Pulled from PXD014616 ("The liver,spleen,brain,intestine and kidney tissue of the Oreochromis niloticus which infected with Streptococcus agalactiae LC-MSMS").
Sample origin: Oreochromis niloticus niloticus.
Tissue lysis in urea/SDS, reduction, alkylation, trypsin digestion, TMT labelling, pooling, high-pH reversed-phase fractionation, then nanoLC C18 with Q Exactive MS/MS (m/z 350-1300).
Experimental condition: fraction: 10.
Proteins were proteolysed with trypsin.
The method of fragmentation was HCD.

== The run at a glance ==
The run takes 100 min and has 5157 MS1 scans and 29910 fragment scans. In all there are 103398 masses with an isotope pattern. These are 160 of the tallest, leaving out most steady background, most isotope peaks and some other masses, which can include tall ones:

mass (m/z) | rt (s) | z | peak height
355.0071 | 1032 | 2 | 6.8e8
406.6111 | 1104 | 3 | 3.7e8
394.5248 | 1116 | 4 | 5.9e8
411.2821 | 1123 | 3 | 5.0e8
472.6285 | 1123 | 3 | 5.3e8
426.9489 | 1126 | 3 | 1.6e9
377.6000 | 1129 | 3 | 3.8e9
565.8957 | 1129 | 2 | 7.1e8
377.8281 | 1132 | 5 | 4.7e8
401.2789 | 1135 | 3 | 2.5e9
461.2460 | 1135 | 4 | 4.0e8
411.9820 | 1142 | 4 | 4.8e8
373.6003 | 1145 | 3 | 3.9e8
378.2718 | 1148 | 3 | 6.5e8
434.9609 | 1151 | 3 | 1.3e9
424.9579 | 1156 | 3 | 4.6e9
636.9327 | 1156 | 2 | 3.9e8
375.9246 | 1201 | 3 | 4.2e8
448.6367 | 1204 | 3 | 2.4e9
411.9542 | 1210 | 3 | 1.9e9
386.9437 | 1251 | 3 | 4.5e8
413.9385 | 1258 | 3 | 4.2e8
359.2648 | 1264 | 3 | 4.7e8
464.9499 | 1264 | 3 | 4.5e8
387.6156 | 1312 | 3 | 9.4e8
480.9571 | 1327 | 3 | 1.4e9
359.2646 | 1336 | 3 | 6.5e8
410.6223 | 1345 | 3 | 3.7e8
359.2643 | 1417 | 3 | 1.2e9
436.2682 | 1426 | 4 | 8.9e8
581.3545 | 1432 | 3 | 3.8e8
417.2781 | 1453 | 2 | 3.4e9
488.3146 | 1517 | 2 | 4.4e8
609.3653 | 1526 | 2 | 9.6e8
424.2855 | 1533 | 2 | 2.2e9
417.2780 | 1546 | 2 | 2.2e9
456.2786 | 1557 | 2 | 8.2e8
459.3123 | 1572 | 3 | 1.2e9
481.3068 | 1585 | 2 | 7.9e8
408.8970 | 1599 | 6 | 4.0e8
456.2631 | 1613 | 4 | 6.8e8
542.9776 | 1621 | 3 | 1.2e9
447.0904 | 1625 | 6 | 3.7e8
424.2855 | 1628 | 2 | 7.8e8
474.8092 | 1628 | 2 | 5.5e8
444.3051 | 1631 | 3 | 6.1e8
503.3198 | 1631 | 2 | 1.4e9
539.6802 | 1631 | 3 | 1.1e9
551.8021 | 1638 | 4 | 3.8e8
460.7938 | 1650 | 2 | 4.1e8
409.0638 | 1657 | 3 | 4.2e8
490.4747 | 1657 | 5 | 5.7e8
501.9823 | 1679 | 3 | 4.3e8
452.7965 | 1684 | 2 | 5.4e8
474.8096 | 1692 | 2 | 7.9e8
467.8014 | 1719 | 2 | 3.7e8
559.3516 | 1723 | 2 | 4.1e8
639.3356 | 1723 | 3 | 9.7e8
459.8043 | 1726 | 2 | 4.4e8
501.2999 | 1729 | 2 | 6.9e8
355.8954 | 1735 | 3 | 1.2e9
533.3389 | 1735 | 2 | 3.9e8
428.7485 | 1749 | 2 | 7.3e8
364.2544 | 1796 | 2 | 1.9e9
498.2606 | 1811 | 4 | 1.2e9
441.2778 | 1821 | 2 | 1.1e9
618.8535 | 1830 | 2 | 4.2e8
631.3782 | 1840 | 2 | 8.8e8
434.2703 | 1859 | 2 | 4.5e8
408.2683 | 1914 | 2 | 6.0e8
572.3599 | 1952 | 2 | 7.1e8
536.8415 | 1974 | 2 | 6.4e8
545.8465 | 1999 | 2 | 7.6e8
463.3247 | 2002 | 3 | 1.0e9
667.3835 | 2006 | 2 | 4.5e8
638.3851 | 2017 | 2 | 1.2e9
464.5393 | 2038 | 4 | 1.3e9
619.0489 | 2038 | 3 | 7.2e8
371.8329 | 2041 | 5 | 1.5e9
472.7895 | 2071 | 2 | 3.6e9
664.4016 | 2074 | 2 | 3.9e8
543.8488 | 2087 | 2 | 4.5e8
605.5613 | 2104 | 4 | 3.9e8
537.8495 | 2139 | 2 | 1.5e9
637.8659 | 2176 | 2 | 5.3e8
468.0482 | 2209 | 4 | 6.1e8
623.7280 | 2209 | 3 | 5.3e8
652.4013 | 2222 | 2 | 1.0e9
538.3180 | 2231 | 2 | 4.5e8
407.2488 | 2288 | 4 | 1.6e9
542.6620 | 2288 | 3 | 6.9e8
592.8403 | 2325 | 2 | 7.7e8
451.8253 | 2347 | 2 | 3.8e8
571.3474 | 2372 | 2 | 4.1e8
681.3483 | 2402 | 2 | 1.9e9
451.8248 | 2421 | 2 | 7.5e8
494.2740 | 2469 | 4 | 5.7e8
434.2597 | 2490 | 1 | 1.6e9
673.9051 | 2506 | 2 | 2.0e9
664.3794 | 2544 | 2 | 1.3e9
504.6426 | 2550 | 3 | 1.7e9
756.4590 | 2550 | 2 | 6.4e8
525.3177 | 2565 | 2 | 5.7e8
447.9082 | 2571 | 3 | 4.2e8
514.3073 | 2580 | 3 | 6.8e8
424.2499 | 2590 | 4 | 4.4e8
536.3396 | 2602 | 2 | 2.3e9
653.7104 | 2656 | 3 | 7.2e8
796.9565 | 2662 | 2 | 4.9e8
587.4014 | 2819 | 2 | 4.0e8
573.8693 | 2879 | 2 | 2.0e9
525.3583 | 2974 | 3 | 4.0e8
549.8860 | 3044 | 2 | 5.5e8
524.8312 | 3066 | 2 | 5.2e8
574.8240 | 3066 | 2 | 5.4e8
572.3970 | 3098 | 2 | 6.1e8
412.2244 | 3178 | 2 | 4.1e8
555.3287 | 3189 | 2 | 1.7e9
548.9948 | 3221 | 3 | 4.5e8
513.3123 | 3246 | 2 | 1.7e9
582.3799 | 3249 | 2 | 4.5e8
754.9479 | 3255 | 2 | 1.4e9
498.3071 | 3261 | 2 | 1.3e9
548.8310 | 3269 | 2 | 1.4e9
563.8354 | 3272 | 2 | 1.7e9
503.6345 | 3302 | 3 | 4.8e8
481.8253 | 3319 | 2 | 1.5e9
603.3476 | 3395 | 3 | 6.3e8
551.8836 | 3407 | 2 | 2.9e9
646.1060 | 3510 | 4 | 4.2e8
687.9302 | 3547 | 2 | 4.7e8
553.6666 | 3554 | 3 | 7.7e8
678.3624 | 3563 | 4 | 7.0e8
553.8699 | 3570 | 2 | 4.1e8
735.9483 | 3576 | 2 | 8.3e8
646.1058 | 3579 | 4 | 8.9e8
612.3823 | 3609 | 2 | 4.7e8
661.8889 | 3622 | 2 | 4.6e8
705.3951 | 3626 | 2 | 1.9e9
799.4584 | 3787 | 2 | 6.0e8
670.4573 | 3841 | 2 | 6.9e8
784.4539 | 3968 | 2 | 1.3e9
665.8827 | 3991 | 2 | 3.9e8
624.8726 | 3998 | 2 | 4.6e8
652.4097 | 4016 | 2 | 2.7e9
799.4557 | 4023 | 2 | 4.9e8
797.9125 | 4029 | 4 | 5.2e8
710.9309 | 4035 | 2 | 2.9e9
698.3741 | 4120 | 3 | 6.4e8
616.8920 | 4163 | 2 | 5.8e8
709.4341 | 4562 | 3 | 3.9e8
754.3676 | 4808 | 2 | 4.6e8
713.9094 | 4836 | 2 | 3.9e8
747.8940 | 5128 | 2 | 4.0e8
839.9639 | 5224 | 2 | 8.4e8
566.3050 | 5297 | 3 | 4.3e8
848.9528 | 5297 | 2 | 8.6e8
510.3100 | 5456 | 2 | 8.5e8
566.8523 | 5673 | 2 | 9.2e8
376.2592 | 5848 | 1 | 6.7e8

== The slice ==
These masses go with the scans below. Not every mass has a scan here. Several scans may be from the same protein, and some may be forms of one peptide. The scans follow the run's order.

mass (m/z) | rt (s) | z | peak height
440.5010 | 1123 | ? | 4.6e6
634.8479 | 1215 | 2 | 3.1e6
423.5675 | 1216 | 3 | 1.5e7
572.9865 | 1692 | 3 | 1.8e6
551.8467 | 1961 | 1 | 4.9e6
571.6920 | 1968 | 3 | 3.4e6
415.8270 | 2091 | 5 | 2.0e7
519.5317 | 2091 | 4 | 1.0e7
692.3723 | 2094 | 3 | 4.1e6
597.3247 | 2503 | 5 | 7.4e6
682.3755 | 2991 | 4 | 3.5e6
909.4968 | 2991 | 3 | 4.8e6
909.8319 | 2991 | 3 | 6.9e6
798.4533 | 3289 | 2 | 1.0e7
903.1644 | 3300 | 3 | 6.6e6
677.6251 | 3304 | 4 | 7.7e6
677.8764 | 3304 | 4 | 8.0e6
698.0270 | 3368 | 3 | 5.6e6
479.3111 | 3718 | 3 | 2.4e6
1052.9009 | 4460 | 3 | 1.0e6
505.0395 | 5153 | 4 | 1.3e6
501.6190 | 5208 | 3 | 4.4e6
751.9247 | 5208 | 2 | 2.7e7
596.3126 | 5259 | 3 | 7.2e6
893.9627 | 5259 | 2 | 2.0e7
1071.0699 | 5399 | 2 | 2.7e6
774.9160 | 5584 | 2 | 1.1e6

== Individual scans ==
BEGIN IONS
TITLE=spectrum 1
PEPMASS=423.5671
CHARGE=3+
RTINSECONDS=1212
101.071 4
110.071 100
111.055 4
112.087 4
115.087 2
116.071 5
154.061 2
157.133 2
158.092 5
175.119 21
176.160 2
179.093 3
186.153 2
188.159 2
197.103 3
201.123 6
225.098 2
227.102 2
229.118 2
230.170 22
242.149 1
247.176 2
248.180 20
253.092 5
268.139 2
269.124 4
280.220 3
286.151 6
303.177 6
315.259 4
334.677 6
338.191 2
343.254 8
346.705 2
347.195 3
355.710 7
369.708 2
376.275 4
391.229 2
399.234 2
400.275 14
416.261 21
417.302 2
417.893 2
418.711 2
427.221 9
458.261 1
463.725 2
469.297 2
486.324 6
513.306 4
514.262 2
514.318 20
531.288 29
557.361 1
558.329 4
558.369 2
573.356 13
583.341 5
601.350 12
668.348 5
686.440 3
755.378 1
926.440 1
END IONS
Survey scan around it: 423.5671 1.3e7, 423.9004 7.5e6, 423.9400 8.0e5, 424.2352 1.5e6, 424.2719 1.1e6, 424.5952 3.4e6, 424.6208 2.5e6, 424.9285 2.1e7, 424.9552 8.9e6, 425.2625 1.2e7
Candidate: [+229.1629]-LGNSHDLQR
Reliability: 99%
Close rivals: nothing close
Explained peaks: 101.07 imm Q; 110.07 imm H; 112.09 imm R-NH3; 158.09 y1-NH3; 175.12 y1; 197.10 int(SH-CO); 201.12 int(DL-CO); 225.10 int(SH); 229.12 int(DL); 230.17 whole tag; 242.15 int(LQ); 253.09 int(HD); 286.15 y2-NH3; 303.18 y2; 315.26 a1; 334.68 y5 2+; 343.25 b1; 369.71 b5 2+; 399.23 y3-NH3; 400.28 b2; 416.26 y3; 417.89 precursor-NH3 3+; 418.71 b6-NH3 2+; 427.22 b6 2+; 463.73 y8 2+; 486.32 a3; 514.26 y4-NH3; 514.32 b3; 531.29 y4; 573.36 a4; 583.34 b4-H2O; 601.35 b4; 668.35 y5; 755.38 y6; 926.44 y8

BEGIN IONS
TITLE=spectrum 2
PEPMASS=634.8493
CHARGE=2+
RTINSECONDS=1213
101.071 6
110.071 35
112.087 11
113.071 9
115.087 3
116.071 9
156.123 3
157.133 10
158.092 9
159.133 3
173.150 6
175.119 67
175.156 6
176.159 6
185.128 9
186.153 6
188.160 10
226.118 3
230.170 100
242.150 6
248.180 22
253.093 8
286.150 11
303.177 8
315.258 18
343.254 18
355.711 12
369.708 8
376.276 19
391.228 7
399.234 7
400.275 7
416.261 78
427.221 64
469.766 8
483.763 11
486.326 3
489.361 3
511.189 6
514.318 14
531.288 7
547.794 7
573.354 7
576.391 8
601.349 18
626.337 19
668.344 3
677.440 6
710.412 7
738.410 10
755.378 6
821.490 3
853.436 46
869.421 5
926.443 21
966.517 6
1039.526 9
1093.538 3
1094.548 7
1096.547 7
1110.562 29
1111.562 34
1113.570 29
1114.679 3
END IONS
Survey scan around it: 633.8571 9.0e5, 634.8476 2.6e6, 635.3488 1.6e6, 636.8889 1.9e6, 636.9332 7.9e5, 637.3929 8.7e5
Same neutral mass as scan 1, in a different charge state and at about the same time. Recurring here: that scan's b6 2+, y1, y2, y3, y4, y5, y6 and y8.
Candidate: [+229.1629]-LGNSHDLQR
Reliability: 99%
Close rivals: nothing close
Explained peaks: 101.07 imm Q; 110.07 imm H; 112.09 imm R-NH3; 158.09 y1-NH3; 175.12 y1; 230.17 whole tag; 242.15 int(LQ); 253.09 int(HD); 286.15 y2-NH3; 303.18 y2; 315.26 a1; 343.25 b1; 369.71 b5 2+; 399.23 y3-NH3; 400.28 b2; 416.26 y3; 427.22 b6 2+; 483.76 b7 2+; 486.33 a3; 514.32 b3; 531.29 y4; 547.79 b8 2+; 573.35 a4; 601.35 b4; 626.34 precursor-NH3 2+; 668.34 y5; 710.41 a5; 738.41 b5; 755.38 y6; 853.44 b6; 869.42 y7; 926.44 y8; 966.52 b7

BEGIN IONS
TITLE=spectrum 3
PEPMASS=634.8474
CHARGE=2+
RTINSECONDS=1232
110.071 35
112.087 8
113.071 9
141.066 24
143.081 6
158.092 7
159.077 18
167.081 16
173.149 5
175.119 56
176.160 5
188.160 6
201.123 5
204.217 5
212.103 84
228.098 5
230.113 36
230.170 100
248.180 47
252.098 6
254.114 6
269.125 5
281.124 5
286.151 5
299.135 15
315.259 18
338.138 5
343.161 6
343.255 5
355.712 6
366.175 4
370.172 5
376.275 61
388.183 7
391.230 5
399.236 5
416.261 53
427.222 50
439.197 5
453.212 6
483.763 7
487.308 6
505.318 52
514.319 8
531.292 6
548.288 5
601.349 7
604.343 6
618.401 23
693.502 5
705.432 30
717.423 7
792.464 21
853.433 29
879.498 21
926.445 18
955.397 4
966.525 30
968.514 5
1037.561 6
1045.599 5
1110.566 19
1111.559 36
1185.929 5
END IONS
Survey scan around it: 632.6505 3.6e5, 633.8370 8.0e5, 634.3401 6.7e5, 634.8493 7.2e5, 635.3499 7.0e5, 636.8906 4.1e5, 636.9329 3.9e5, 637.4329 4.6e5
The same neutral mass as scan 1, in a different charge state and at about the same time. The peaks in common include that scan's b1, b3, b4, b6 2+, y1, y3, y4 and y8.
Candidate: [+229.1629]-LGNSHDLQR
Reliability: 99%
Close rivals: nothing close
Explained peaks: 110.07 imm H; 112.09 imm R-NH3; 158.09 y1-NH3; 175.12 y1; 230.17 whole tag; 286.15 y2-NH3; 315.26 a1; 343.26 b1; 366.18 int(HDL); 399.24 y3-NH3; 416.26 y3; 427.22 b6 2+; 453.21 int(SHDL); 483.76 b7 2+; 514.32 b3; 531.29 y4; 601.35 b4; 853.43 b6; 926.45 y8; 966.53 b7

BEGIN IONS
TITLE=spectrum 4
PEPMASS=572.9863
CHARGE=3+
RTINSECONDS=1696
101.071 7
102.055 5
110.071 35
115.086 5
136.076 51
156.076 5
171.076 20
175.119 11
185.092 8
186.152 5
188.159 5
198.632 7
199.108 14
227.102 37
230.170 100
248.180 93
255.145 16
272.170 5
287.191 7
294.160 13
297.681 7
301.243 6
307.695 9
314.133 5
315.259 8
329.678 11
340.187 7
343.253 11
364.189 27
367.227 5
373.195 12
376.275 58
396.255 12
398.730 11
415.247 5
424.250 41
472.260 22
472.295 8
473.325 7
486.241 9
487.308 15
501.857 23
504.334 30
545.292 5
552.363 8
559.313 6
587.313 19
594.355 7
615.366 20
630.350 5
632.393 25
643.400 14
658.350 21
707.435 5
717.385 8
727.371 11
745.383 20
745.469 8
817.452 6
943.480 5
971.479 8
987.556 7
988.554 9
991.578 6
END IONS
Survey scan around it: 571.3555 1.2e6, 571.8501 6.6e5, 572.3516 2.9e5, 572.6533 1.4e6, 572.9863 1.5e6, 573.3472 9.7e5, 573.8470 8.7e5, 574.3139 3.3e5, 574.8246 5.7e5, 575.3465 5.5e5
Candidate: [+229.1629]-GHYASPEIQQK[+229.1629] selected as M+1
Reliability: 99%
Close rivals: nothing close
Explained peaks: 101.07 imm Q; 102.06 imm E; 110.07 imm H; 136.08 imm Y; 185.09 int(SP); 199.11 int(PE-CO); 227.10 int(PE); 230.17 whole tag; 287.19 b1; 294.16 b3 2+; 314.13 int(SPE); 329.68 b4 2+; 340.19 int(PEI); 364.19 b5-H2O 2+; 373.20 b5 2+; 376.28 y1; 396.26 a2; 424.25 b2; 486.24 b7 2+; 487.31 y2-NH3; 504.33 y2; 559.31 a3; 587.31 b3; 615.37 y3-NH3; 632.39 y3; 658.35 b4; 717.39 a5; 727.37 b5-H2O; 745.38 b5; 745.47 y4; 943.48 a7; 971.48 b7

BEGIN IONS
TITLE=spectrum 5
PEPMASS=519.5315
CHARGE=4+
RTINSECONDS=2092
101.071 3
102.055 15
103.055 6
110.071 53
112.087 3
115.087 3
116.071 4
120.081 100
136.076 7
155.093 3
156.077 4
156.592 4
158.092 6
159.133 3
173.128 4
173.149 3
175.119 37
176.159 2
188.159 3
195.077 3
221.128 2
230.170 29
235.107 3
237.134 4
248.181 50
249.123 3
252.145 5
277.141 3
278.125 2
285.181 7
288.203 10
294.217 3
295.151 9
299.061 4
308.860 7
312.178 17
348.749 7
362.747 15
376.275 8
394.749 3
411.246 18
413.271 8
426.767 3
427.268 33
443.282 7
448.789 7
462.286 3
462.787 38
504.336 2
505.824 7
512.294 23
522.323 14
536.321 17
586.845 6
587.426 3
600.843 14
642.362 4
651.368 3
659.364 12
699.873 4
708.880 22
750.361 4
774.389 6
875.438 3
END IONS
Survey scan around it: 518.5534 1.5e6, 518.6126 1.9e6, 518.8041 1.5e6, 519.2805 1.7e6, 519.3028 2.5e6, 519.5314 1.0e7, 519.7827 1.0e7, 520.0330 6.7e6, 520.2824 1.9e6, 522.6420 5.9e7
Candidate: [+229.1629]-K[+229.1629]HEAFETDFTVHR
Reliability: 99%
Close rivals: nothing close
Explained peaks: 102.06 imm E; 110.07 imm H; 112.09 imm R-NH3; 120.08 imm F; 156.59 y2 2+; 158.09 y1-NH3; 175.12 y1; 221.13 int(FT-CO); 230.17 whole tag; 237.13 int(VH); 249.12 int(FT); 285.18 b3 3+; 294.22 b1 2+; 295.15 y2-NH3; 308.86 b4 3+; 312.18 y2; 362.75 b2 2+; 411.25 y3; 427.27 b3 2+; 462.79 b4 2+; 512.29 y4; 536.32 b5 2+; 587.43 b1; 600.84 b6 2+; 642.36 b7-H2O 2+; 651.37 b7 2+; 659.36 y5; 699.87 b8-H2O 2+; 708.88 b8 2+; 774.39 y6; 875.44 y7

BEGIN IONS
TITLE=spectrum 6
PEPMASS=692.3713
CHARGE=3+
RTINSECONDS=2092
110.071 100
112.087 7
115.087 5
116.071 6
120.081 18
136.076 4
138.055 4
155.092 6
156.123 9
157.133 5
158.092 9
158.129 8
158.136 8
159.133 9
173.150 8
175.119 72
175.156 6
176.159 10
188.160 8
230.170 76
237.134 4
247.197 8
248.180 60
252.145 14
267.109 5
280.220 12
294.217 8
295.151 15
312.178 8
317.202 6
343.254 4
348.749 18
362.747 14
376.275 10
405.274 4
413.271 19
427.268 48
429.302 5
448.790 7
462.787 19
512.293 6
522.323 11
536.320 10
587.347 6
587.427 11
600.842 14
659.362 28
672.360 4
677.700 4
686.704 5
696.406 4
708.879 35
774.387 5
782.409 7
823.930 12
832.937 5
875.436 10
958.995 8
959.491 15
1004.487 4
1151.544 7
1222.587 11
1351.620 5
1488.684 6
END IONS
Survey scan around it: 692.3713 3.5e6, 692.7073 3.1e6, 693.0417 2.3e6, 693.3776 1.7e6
Same neutral mass as scan 5, at another charge and at about the same time. Recurring here: scan 5's b6 2+, b8 2+, y1, y2, y4, y5, y6 and y7.
Candidate: [+229.1629]-K[+229.1629]HEAFETDFTVHR
Reliability: 99%
Close rivals: nothing close
Explained peaks: 110.07 imm H; 112.09 imm R-NH3; 120.08 imm F; 158.09 y1-NH3; 175.12 y1; 230.17 whole tag; 237.13 int(VH); 267.11 int(HE); 294.22 b1 2+; 295.15 y2-NH3; 312.18 y2; 362.75 b2 2+; 427.27 b3 2+; 462.79 b4 2+; 512.29 y4; 536.32 b5 2+; 587.43 b1; 600.84 b6 2+; 659.36 y5; 686.70 precursor-NH3 3+; 708.88 b8 2+; 774.39 y6; 782.41 b9 2+; 823.93 b10-H2O 2+; 832.94 b10 2+; 875.44 y7; 1004.49 y8; 1151.54 y9; 1222.59 y10; 1351.62 y11; 1488.68 y12

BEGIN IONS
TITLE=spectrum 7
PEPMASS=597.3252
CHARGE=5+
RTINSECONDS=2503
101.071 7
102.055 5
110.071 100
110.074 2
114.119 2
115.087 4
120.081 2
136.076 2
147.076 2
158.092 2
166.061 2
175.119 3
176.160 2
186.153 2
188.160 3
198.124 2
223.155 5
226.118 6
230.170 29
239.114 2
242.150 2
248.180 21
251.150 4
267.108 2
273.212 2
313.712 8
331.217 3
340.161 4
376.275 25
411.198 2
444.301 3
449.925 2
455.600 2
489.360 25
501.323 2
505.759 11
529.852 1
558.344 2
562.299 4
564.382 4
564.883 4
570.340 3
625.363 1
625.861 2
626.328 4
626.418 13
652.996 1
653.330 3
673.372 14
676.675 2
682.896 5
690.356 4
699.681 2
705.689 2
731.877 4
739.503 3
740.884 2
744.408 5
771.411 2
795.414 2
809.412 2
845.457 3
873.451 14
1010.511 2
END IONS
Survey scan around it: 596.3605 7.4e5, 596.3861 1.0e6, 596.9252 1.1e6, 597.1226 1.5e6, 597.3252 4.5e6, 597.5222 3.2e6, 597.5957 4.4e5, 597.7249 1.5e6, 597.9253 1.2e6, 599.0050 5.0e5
Candidate: [+229.1629]-TLGGDAEHLQQTHPQNASQIHLK[+229.1629] selected as M+1
Reliability: 99%
Close rivals: nothing close
Explained peaks: 101.07 imm Q; 102.06 imm E; 110.07 imm H; 198.12 int(PQ-CO); 223.16 int(HL-CO); 226.12 int(PQ); 230.17 whole tag; 239.11 int(TH); 242.15 int(LQ); 251.15 int(HL); 267.11 int(EH); 313.71 y3 2+; 331.22 b1; 340.16 int(PQN); 376.28 y1; 411.20 int(PQNA); 444.30 b2; 455.60 y10 3+; 489.36 y2; 501.32 b3; 505.76 b8 2+; 558.34 b4; 562.30 b9 2+; 570.34 y8 2+; 625.36 y9-H2O 2+; 625.86 y9-NH3 2+; 626.33 b10 2+; 626.42 y3; 653.00 b16 3+; 653.33 b16 3+ M+1; 673.37 b5; 676.68 b17 3+; 682.90 y10 2+; 690.36 b11 2+; 705.69 b18 3+; 731.88 b12-H2O 2+; 739.50 y4; 740.88 b12 2+; 744.41 b6; 809.41 b13 2+; 845.46 a7; 873.45 b7; 1010.51 b8

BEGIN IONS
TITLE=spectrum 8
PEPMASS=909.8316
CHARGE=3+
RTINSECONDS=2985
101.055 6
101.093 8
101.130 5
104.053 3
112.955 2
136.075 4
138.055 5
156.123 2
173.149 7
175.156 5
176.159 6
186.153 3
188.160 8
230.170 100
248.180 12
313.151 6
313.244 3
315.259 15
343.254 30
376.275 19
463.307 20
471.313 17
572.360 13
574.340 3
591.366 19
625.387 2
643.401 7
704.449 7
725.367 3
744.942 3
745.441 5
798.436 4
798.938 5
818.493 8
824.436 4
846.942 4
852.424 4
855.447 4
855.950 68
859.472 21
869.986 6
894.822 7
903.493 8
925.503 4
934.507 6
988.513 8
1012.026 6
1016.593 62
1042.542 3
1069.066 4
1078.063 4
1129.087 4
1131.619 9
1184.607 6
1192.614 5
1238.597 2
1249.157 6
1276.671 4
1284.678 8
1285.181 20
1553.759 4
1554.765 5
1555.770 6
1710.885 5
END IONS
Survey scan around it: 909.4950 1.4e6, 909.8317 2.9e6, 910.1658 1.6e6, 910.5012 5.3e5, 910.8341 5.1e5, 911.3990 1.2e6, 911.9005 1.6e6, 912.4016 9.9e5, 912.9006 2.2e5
Candidate: [+229.1629]-LQTATDESYK[+229.1629]DPTNIQSK[+229.1629] selected as M+1
Reliability: 99%
Close rivals: nothing close
Explained peaks: 136.08 imm Y; 230.17 whole tag; 313.15 int(PTN); 315.26 a1; 343.25 b1; 376.28 y1; 463.31 y2; 471.31 b2; 572.36 b3; 574.34 y3-NH3; 591.37 y3; 625.39 b4-H2O; 643.40 b4; 704.45 y4; 744.94 y9 2+; 745.44 y9 2+ M+1; 798.44 b10 2+; 798.94 b10 2+ M+1; 818.49 y5; 846.94 b11-H2O 2+; 855.95 b11 2+; 859.47 b6; 869.99 y11 2+; 903.49 precursor-H2O 3+; 925.50 y12-H2O 2+; 934.51 y12 2+; 988.51 b7; 1012.03 b14 2+; 1016.59 y7; 1042.54 y14 2+; 1069.07 y15-H2O 2+; 1078.06 y15 2+; 1131.62 y8; 1192.61 y17 2+; 1238.60 b9; 1710.89 b11

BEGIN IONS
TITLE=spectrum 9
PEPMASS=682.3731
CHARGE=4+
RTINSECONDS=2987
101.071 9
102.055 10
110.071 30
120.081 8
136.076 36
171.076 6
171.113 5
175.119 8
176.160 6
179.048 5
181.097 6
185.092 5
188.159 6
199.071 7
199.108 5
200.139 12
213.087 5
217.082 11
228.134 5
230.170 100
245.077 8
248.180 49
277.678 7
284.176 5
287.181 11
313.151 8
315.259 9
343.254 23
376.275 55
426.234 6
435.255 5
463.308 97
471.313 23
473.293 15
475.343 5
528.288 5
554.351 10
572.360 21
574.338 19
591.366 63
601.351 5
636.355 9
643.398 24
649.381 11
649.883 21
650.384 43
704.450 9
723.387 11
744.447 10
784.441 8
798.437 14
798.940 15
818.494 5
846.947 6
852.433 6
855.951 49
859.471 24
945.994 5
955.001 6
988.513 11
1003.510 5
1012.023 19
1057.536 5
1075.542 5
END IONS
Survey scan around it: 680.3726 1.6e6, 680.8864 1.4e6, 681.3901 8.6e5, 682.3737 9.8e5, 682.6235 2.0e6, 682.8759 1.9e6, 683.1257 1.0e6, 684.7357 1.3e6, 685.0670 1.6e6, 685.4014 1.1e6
Candidate: [+229.1629]-LQTATDESYK[+229.1629]DPTNIQSK[+229.1629]
Reliability: 99%
Close rivals: nothing close
Explained peaks: 101.07 imm Q; 102.06 imm E; 136.08 imm Y; 171.11 int(PT-CO); 181.10 int(PT-H2O); 185.09 int(DP-CO); 199.07 int(TD-H2O); 199.11 int(PT); 200.14 int(NI-CO); 213.09 int(DP); 217.08 int(TD); 228.13 int(NI); 230.17 whole tag; 245.08 int(DE); 287.18 y3-H2O 2+; 313.15 int(PTN); 315.26 a1; 343.25 b1; 376.28 y1; 426.23 int(PTNI); 463.31 y2; 471.31 b2; 473.29 int(K[+229.1629]D); 554.35 b3-H2O; 572.36 b3; 574.34 y3-NH3; 591.37 y3; 636.36 int(YK[+229.1629]D); 643.40 b4; 704.45 y4; 723.39 int(SYK[+229.1629]D); 744.45 b5; 798.44 b10 2+; 798.94 b10 2+ M+1; 818.49 y5; 846.95 b11-H2O 2+; 855.95 b11 2+; 859.47 b6; 945.99 b13-H2O 2+; 955.00 b13 2+; 988.51 b7; 1003.51 b14-NH3 2+; 1012.02 b14 2+; 1057.54 b8-H2O; 1075.54 b8

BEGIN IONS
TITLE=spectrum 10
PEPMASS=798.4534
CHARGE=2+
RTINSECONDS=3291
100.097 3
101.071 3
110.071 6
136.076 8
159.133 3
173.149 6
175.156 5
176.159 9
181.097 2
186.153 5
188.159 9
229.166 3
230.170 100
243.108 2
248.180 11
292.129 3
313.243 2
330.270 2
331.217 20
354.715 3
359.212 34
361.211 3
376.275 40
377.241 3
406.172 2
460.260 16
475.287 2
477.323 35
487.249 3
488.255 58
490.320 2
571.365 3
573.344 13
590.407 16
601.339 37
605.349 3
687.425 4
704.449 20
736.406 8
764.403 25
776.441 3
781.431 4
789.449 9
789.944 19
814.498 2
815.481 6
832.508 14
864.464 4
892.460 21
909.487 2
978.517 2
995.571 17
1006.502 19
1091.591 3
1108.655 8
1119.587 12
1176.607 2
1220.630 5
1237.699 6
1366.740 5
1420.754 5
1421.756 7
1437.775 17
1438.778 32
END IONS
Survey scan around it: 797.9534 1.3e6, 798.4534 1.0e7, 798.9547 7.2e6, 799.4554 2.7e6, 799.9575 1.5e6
Candidate: [+229.1629]-EELYQNLTK[+229.1629]
Reliability: 99%
Close rivals: nothing close
Explained peaks: 101.07 imm Q; 136.08 imm Y; 230.17 whole tag; 243.11 int(QN); 292.13 int(YQ); 331.22 a1; 359.21 b1; 376.28 y1; 406.17 int(YQN); 460.26 a2; 477.32 y2; 488.26 b2; 573.34 a3; 590.41 y3; 601.34 b3; 687.43 y4-NH3; 704.45 y4; 736.41 a4; 764.40 b4; 789.45 precursor-H2O 2+; 789.94 precursor-NH3 2+; 814.50 y5-H2O; 815.48 y5-NH3; 832.51 y5; 864.46 a5; 892.46 b5; 995.57 y6; 1006.50 b6; 1091.59 a7; 1108.66 y7; 1119.59 b7; 1220.63 b8; 1237.70 y8

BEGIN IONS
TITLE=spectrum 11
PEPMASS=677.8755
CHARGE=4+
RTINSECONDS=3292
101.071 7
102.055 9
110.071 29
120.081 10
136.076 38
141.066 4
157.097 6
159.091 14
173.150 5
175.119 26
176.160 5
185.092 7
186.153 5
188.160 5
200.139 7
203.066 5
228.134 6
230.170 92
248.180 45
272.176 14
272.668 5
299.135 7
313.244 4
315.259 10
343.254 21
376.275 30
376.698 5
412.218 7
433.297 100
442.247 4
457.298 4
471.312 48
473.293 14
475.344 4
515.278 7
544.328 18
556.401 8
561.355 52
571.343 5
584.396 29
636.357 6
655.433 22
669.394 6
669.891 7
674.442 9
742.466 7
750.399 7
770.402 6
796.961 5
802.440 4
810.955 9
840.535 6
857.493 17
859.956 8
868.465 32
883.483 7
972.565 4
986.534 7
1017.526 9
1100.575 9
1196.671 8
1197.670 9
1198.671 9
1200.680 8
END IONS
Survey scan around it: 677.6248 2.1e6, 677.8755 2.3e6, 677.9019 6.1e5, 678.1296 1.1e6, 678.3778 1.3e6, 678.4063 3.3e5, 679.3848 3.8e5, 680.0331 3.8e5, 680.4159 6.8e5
Candidate: [+229.1629]-LQIASDENYK[+229.1629]DPSNLQGK[+229.1629] selected as M+1
Reliability: 99%
Close rivals: nothing close
Explained peaks: 101.07 imm Q; 102.06 imm E; 136.08 imm Y; 157.10 int(PS-CO); 185.09 int(PS); 200.14 int(NL-CO); 203.07 int(SD); 228.13 int(NL); 230.17 whole tag; 272.67 y3-NH3 2+; 299.14 int(PSN); 315.26 a1; 343.25 b1; 376.28 y1; 412.22 int(PSNL); 433.30 y2; 471.31 b2; 473.29 int(K[+229.1629]D); 544.33 y3-NH3; 556.40 a3; 561.36 y3; 584.40 b3; 636.36 int(YK[+229.1629]D); 655.43 b4; 674.44 y4; 742.47 b5; 750.40 int(NYK[+229.1629]D); 802.44 b10-NH3 2+; 810.96 b10 2+; 857.49 b6; 859.96 b11-NH3 2+; 868.47 b11 2+; 972.57 y7; 986.53 b7; 1017.53 b14 2+; 1100.58 b8

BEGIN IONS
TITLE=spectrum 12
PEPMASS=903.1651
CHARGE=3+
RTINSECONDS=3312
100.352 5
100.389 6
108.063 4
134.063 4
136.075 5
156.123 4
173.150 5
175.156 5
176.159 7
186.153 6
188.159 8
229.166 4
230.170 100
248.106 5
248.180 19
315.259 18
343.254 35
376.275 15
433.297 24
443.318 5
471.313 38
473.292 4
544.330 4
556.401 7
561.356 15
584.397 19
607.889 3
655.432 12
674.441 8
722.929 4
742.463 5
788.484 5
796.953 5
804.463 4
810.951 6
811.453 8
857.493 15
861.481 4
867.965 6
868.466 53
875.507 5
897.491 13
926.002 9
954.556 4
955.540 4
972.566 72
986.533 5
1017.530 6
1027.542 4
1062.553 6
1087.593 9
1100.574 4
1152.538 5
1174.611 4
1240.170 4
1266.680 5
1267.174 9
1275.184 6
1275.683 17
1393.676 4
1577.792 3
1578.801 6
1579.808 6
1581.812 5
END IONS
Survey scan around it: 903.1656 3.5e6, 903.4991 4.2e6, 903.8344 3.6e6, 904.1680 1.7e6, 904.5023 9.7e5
Candidate: [+229.1629]-LQIASDENYK[+229.1629]DPSNLQGK[+229.1629]
Reliability: 99%
Close rivals: nothing close
Explained peaks: 136.08 imm Y; 230.17 whole tag; 315.26 a1; 343.25 b1; 376.28 y1; 433.30 y2; 443.32 a2; 471.31 b2; 473.29 int(K[+229.1629]D); 544.33 y3-NH3; 556.40 a3; 561.36 y3; 584.40 b3; 655.43 b4; 674.44 y4; 722.93 y9 2+; 742.46 b5; 788.48 y5; 804.46 y10 2+; 810.95 b10 2+; 811.45 b10 2+ M+1; 857.49 b6; 861.48 y11 2+; 868.47 b11 2+; 875.51 y6; 897.49 precursor-NH3 3+; 926.00 y12 2+; 954.56 y7-H2O; 955.54 y7-NH3; 972.57 y7; 986.53 b7; 1017.53 b14 2+; 1062.55 y15 2+; 1087.59 y8; 1100.57 b8; 1174.61 y17-NH3 2+

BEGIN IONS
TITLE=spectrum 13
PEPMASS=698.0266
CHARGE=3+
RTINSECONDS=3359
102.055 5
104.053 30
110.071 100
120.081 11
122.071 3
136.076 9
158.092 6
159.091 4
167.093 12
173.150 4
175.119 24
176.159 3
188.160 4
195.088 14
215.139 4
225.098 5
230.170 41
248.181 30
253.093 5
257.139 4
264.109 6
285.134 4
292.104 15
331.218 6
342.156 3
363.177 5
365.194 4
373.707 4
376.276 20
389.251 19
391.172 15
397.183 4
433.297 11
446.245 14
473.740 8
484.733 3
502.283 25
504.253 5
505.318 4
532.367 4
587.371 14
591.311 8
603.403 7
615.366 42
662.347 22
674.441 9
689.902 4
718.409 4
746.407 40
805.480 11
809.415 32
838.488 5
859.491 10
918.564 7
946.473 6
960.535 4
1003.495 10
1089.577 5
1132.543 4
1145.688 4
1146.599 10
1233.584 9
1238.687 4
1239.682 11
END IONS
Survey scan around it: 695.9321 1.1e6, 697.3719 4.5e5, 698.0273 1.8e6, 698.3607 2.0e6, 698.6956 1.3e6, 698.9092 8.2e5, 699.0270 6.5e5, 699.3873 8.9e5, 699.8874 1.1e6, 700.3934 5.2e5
Candidate: [+229.1629]-TGNLMITEGHFASDTIR
Reliability: 99%
Close rivals: nothing close
Explained peaks: 102.06 imm E; 104.05 imm M; 110.07 imm H; 120.08 imm F; 158.09 y1-NH3; 167.09 int(GH-CO); 175.12 y1; 195.09 int(GH); 215.14 int(IT); 230.17 whole tag; 257.14 int(HF-CO); 285.13 int(HF); 331.22 b1; 342.16 int(GHF); 389.25 y3; 473.74 y8 2+; 502.28 b3; 587.37 a4; 591.31 y5; 615.37 b4; 662.35 y6; 718.41 a5; 746.41 b5; 809.42 y7; 859.49 b6; 946.47 y8; 960.54 b7; 1003.50 y9; 1089.58 b8; 1132.54 y10; 1146.60 b9; 1233.58 y11

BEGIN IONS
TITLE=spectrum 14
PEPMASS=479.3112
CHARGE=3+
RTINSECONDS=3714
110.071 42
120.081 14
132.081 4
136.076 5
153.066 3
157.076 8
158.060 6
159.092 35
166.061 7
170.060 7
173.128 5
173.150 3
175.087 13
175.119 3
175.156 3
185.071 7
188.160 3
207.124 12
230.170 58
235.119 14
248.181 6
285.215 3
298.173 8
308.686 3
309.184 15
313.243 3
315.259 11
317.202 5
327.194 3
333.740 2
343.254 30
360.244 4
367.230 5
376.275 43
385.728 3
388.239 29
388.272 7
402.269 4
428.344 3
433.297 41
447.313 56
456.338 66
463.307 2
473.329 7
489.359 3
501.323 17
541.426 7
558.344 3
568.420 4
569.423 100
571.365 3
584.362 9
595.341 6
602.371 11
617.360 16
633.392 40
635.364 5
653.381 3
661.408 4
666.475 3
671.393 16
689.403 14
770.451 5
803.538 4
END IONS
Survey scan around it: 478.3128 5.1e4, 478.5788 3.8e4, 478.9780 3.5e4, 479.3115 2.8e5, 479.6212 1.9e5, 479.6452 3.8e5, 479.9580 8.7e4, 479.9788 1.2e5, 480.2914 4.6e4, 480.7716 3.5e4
Candidate: [+229.1629]-ILLPHWAK[+229.1629]
Reliability: 99%
Close rivals: nothing close
Explained peaks: 110.07 imm H; 159.09 imm W; 207.12 int(PH-CO); 230.17 whole tag; 235.12 int(PH); 308.69 y3-NH3 2+; 315.26 a1; 317.20 y3 2+; 343.25 b1; 376.28 y1; 385.73 y4 2+; 402.27 b5 2+; 428.34 a2; 447.31 y2; 456.34 b2; 541.43 a3; 569.42 b3; 633.39 y3; 666.48 b4; 770.45 y4; 803.54 b5

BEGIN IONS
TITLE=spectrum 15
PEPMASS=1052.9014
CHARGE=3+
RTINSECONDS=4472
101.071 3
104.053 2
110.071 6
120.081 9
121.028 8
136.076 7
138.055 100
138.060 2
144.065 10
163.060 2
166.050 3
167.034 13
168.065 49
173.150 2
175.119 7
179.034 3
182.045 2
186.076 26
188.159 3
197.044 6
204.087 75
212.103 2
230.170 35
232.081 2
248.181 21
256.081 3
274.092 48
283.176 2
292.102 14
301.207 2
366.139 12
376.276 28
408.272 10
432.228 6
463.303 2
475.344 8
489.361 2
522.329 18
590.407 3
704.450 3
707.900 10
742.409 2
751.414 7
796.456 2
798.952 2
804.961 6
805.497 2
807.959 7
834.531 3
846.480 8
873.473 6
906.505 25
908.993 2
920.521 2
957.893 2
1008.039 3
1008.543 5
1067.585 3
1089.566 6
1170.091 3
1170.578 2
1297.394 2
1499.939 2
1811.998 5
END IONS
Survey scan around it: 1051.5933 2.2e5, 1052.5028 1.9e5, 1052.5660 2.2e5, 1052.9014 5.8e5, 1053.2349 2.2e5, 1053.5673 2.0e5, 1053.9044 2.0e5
Candidate: [+229.1629]-LK[+229.1629]DLN[+0.9840]GQADSLMASNAFDTTQVK[+229.1629] selected as M+1
Reliability: 85%
Close rivals: something else, probability 15%
Explained peaks: 101.07 imm Q; 104.05 imm M; 120.08 imm F; 230.17 whole tag; 376.28 y1; 408.27 b3 2+; 475.34 y2; 522.33 b5 2+; 704.45 y4; 707.90 b9 2+; 742.41 b10-H2O 2+; 751.41 b10 2+; 798.95 b11-H2O 2+; 805.50 y5; 807.96 b11 2+; 873.47 b12 2+; 908.99 b13 2+; 920.52 y6; 1067.59 y7

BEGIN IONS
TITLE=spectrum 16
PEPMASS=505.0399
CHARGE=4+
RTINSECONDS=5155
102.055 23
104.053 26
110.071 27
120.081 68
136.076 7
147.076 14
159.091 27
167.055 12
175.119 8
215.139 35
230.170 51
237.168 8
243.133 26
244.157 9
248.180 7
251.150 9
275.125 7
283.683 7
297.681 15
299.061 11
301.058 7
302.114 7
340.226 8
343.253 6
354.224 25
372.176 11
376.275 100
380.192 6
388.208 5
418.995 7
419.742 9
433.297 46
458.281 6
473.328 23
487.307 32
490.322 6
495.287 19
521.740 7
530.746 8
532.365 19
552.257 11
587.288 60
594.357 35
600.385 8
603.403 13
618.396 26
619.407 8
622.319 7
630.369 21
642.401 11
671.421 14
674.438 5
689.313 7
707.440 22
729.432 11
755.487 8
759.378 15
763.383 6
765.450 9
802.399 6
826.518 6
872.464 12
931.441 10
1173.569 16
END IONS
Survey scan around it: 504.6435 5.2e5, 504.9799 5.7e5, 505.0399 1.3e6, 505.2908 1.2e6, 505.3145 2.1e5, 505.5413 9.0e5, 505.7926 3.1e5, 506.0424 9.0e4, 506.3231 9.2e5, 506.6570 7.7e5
Candidate: LEELHHLWDLLLEK[+229.1629]
Reliability: 99%
Close rivals: nothing close
Explained peaks: 102.06 imm E; 110.07 imm H; 159.09 imm W; 215.14 a2; 230.17 whole tag; 243.13 b2; 244.16 y2-H2O 2+; 372.18 b3; 376.28 y1; 380.19 b6 2+; 388.21 int(LHH); 487.31 y2-H2O; 552.26 int(HLWD); 587.29 b9 2+; 618.40 y3; 622.32 b5; 759.38 b6; 872.46 b7; 1173.57 b9

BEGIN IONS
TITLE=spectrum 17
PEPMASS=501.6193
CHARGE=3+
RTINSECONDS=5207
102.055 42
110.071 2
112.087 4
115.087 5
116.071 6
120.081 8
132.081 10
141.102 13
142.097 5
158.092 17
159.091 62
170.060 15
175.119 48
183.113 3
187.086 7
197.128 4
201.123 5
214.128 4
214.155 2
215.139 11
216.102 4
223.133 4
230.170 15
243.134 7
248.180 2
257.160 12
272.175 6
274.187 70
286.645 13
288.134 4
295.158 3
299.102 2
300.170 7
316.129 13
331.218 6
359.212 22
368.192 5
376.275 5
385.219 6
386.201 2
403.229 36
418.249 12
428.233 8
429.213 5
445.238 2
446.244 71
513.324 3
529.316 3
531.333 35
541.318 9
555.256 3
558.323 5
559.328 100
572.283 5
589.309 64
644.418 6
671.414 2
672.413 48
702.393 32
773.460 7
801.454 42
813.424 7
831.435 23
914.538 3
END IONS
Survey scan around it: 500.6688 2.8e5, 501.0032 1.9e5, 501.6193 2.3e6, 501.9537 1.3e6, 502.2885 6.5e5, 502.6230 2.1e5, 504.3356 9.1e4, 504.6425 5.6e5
Candidate: [+229.1629]-ESLLELWEVR
Reliability: 99%
Close rivals: nothing close
Explained peaks: 102.06 imm E; 112.09 imm R-NH3; 158.09 y1-NH3; 159.09 imm W; 175.12 y1; 183.11 int(SL-H2O); 201.12 int(SL); 215.14 int(LE-CO); 230.17 whole tag; 243.13 int(LE); 257.16 y2-NH3; 272.18 int(LW-CO); 274.19 y2; 286.65 y4-NH3 2+; 288.13 int(WE-CO); 295.16 y4 2+; 300.17 int(LW); 316.13 int(WE); 331.22 a1; 359.21 b1; 385.22 y3-H2O; 386.20 y3-NH3; 403.23 y3; 418.25 a2; 428.23 b2-H2O; 429.21 int(ELW); 446.24 b2; 531.33 a3; 541.32 b3-H2O; 559.33 b3; 572.28 y4-NH3; 589.31 y4; 644.42 a4; 672.41 b4; 702.39 y5; 773.46 a5; 801.45 b5; 813.42 y6-H2O; 831.44 y6; 914.54 b6

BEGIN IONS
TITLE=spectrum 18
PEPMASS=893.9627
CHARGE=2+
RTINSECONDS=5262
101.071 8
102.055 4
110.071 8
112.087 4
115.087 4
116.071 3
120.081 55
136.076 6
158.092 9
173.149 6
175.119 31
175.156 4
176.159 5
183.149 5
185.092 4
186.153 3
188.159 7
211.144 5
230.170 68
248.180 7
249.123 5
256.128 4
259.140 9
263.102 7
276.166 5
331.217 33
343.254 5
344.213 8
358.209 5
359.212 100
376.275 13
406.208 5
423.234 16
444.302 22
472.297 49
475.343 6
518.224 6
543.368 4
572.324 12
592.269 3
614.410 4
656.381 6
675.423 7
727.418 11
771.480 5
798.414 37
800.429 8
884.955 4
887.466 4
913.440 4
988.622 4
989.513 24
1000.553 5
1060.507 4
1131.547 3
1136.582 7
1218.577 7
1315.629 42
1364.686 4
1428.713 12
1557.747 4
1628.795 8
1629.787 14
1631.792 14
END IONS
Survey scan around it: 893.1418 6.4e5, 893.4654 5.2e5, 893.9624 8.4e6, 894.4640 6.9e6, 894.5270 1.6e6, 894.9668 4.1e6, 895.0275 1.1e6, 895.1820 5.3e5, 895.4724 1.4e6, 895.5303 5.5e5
Candidate: [+229.1629]-ELPSAFDFVEFTR
Reliability: 99%
Close rivals: nothing close
Explained peaks: 102.06 imm E; 112.09 imm R-NH3; 120.08 imm F; 158.09 y1-NH3; 175.12 y1; 183.15 int(LP-CO); 185.09 int(PS); 211.14 int(LP); 230.17 whole tag; 249.12 int(FT); 256.13 int(PSA); 259.14 y2-NH3; 263.10 int(FD); 276.17 y2; 331.22 a1; 359.21 b1; 406.21 y3-NH3; 423.23 y3; 444.30 a2; 472.30 b2; 518.22 int(PSAFD); 656.38 b4; 727.42 b5; 798.41 y6; 884.96 precursor-H2O 2+; 913.44 y7; 989.51 b7; 1060.51 y8; 1131.55 y9; 1136.58 b8; 1218.58 y10; 1315.63 y11; 1364.69 b10; 1428.71 y12
Another precursor seems to contribute: [+229.1629]-NLDLDSIIAEVK[+229.1629] [z=2] - 376.28 y1; 475.34 y2; 572.32 b3; 675.42 y4; 800.43 b5; 887.47 b6; 988.62 y7; 1000.55 b7

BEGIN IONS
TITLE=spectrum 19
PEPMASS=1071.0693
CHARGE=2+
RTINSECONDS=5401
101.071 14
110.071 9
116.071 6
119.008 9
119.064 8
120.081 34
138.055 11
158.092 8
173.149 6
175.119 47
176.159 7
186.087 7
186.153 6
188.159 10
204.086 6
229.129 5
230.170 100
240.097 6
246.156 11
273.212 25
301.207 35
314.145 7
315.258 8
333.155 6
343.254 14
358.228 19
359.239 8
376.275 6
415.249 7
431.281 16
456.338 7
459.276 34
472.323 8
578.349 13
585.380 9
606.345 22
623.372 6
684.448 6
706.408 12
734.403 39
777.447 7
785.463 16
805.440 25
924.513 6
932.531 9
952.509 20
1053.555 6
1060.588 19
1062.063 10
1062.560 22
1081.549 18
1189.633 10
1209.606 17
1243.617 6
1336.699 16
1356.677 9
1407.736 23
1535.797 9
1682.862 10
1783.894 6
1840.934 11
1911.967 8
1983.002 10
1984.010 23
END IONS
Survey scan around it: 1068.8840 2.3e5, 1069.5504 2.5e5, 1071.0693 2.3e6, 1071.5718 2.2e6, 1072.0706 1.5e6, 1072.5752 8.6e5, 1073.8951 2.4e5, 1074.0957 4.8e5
Candidate: [+229.1629]-AGTFQAFEQFGQQLLAR
Reliability: 99%
Close rivals: nothing close
Explained peaks: 101.07 imm Q; 120.08 imm F; 158.09 y1-NH3; 175.12 y1; 186.09 int(GQ); 229.13 y2-NH3; 230.17 whole tag; 246.16 y2; 273.21 a1; 301.21 b1; 314.15 int(GQQ); 333.16 int(QFG); 358.23 b2; 359.24 y3; 431.28 a3; 459.28 b3; 472.32 y4; 578.35 a4; 606.35 b4; 706.41 a5; 734.40 b5; 777.45 a6; 785.46 y7; 805.44 b6; 924.51 a7; 932.53 y8; 952.51 b7; 1053.56 a8; 1060.59 y9; 1062.06 precursor-H2O 2+; 1062.56 precursor-NH3 2+; 1081.55 b8; 1189.63 y10; 1209.61 b9; 1336.70 y11; 1356.68 b10; 1407.74 y12; 1535.80 y13; 1682.86 y14; 1840.93 y16

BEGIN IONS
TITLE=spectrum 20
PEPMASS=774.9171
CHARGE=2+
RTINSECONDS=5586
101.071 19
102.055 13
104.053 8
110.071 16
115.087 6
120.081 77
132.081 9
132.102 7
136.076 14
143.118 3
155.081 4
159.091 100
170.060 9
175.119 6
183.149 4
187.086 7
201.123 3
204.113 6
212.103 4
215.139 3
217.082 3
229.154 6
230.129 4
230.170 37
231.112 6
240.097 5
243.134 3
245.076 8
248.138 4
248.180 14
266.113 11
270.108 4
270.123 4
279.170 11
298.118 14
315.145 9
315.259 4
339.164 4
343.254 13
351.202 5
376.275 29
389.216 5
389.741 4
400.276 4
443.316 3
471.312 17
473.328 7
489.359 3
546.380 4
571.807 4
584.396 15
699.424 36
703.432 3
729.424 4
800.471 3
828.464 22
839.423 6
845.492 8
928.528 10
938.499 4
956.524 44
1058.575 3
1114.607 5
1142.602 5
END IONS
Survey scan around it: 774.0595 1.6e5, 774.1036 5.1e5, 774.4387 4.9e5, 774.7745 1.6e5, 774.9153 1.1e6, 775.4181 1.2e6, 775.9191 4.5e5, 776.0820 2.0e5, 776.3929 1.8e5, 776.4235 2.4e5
Candidate: [+229.1629]-LGALDEQWQFL
Reliability: 99%
Close rivals: nothing close
Explained peaks: 101.07 imm Q; 102.06 imm E; 120.08 imm F; 132.10 y1; 159.09 imm W; 217.08 int(DE-CO); 230.17 whole tag; 245.08 int(DE); 279.17 y2; 315.15 int(QW); 315.26 a1; 343.25 b1; 389.22 y3-H2O; 400.28 b2; 443.32 a3; 471.31 b3; 584.40 b4; 699.42 b5; 800.47 a6; 828.46 b6; 928.53 a7; 956.52 b7; 1114.61 a8; 1142.60 b8

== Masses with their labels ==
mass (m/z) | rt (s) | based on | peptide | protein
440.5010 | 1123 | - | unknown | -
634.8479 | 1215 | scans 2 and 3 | [+229.1629]-LGNSHDLQR | SPTAN1
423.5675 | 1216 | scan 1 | [+229.1629]-LGNSHDLQR | SPTAN1
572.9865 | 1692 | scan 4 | [+229.1629]-GHYASPEIQQK[+229.1629] selected as M+1 | SPTAN1
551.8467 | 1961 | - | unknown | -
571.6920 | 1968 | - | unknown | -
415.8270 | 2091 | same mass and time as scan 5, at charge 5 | [+229.1629]-K[+229.1629]HEAFETDFTVHR | SPTAN1
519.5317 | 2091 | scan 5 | [+229.1629]-K[+229.1629]HEAFETDFTVHR | SPTAN1
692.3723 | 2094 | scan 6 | [+229.1629]-K[+229.1629]HEAFETDFTVHR | SPTAN1
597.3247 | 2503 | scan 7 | [+229.1629]-TLGGDAEHLQQTHPQNASQIHLK[+229.1629] selected as M+1 | SPTAN1
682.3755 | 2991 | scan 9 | [+229.1629]-LQTATDESYK[+229.1629]DPTNIQSK[+229.1629] | SPTAN1
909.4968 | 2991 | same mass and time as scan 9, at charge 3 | [+229.1629]-LQTATDESYK[+229.1629]DPTNIQSK[+229.1629] | SPTAN1
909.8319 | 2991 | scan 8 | [+229.1629]-LQTATDESYK[+229.1629]DPTNIQSK[+229.1629] selected as M+1 | SPTAN1
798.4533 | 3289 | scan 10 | [+229.1629]-EELYQNLTK[+229.1629] | SPTAN1
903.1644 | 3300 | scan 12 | [+229.1629]-LQIASDENYK[+229.1629]DPSNLQGK[+229.1629] | SPTAN1
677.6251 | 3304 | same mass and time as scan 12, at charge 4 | [+229.1629]-LQIASDENYK[+229.1629]DPSNLQGK[+229.1629] | SPTAN1
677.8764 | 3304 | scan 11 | [+229.1629]-LQIASDENYK[+229.1629]DPSNLQGK[+229.1629] selected as M+1 | SPTAN1
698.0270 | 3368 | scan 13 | [+229.1629]-TGNLMITEGHFASDTIR | SPTAN1
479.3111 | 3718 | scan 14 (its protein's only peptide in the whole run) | [+229.1629]-ILLPHWAK[+229.1629] | GBA1 (rests on one peptide)
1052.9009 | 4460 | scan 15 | [+229.1629]-LK[+229.1629]DLN[+0.9840]GQADSLMASNAFDTTQVK[+229.1629] selected as M+1 | SPTAN1
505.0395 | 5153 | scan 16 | LEELHHLWDLLLEK[+229.1629] | SPTAN1
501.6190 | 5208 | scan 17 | [+229.1629]-ESLLELWEVR | SPTAN1
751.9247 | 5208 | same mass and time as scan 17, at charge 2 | [+229.1629]-ESLLELWEVR | SPTAN1
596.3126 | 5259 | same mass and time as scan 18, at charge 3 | [+229.1629]-ELPSAFDFVEFTR | SPTAN1
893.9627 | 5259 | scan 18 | [+229.1629]-ELPSAFDFVEFTR | SPTAN1
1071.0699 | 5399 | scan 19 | [+229.1629]-AGTFQAFEQFGQQLLAR | SPTAN1
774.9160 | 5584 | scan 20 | [+229.1629]-LGALDEQWQFL | SPTAN1

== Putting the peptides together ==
- Scans 1, 2, 3, 4, 5, 6, 7, 8, 9, 10, 11, 12, 13, 15, 16, 17, 18, 19 and 20: 14 peptides of Spectrin alpha chain, non-erythrocytic 1 (SPTAN1, A0A669C6G6). These scans cover residues 64-81, 105-121, 124-137, 313-335, 450-459, 1322-1330, 1379-1406, 1558-1575, 1620-1630, 1701-1723, 1898-1910, 2418-2426 and 2446-2458 of its 2463 residues.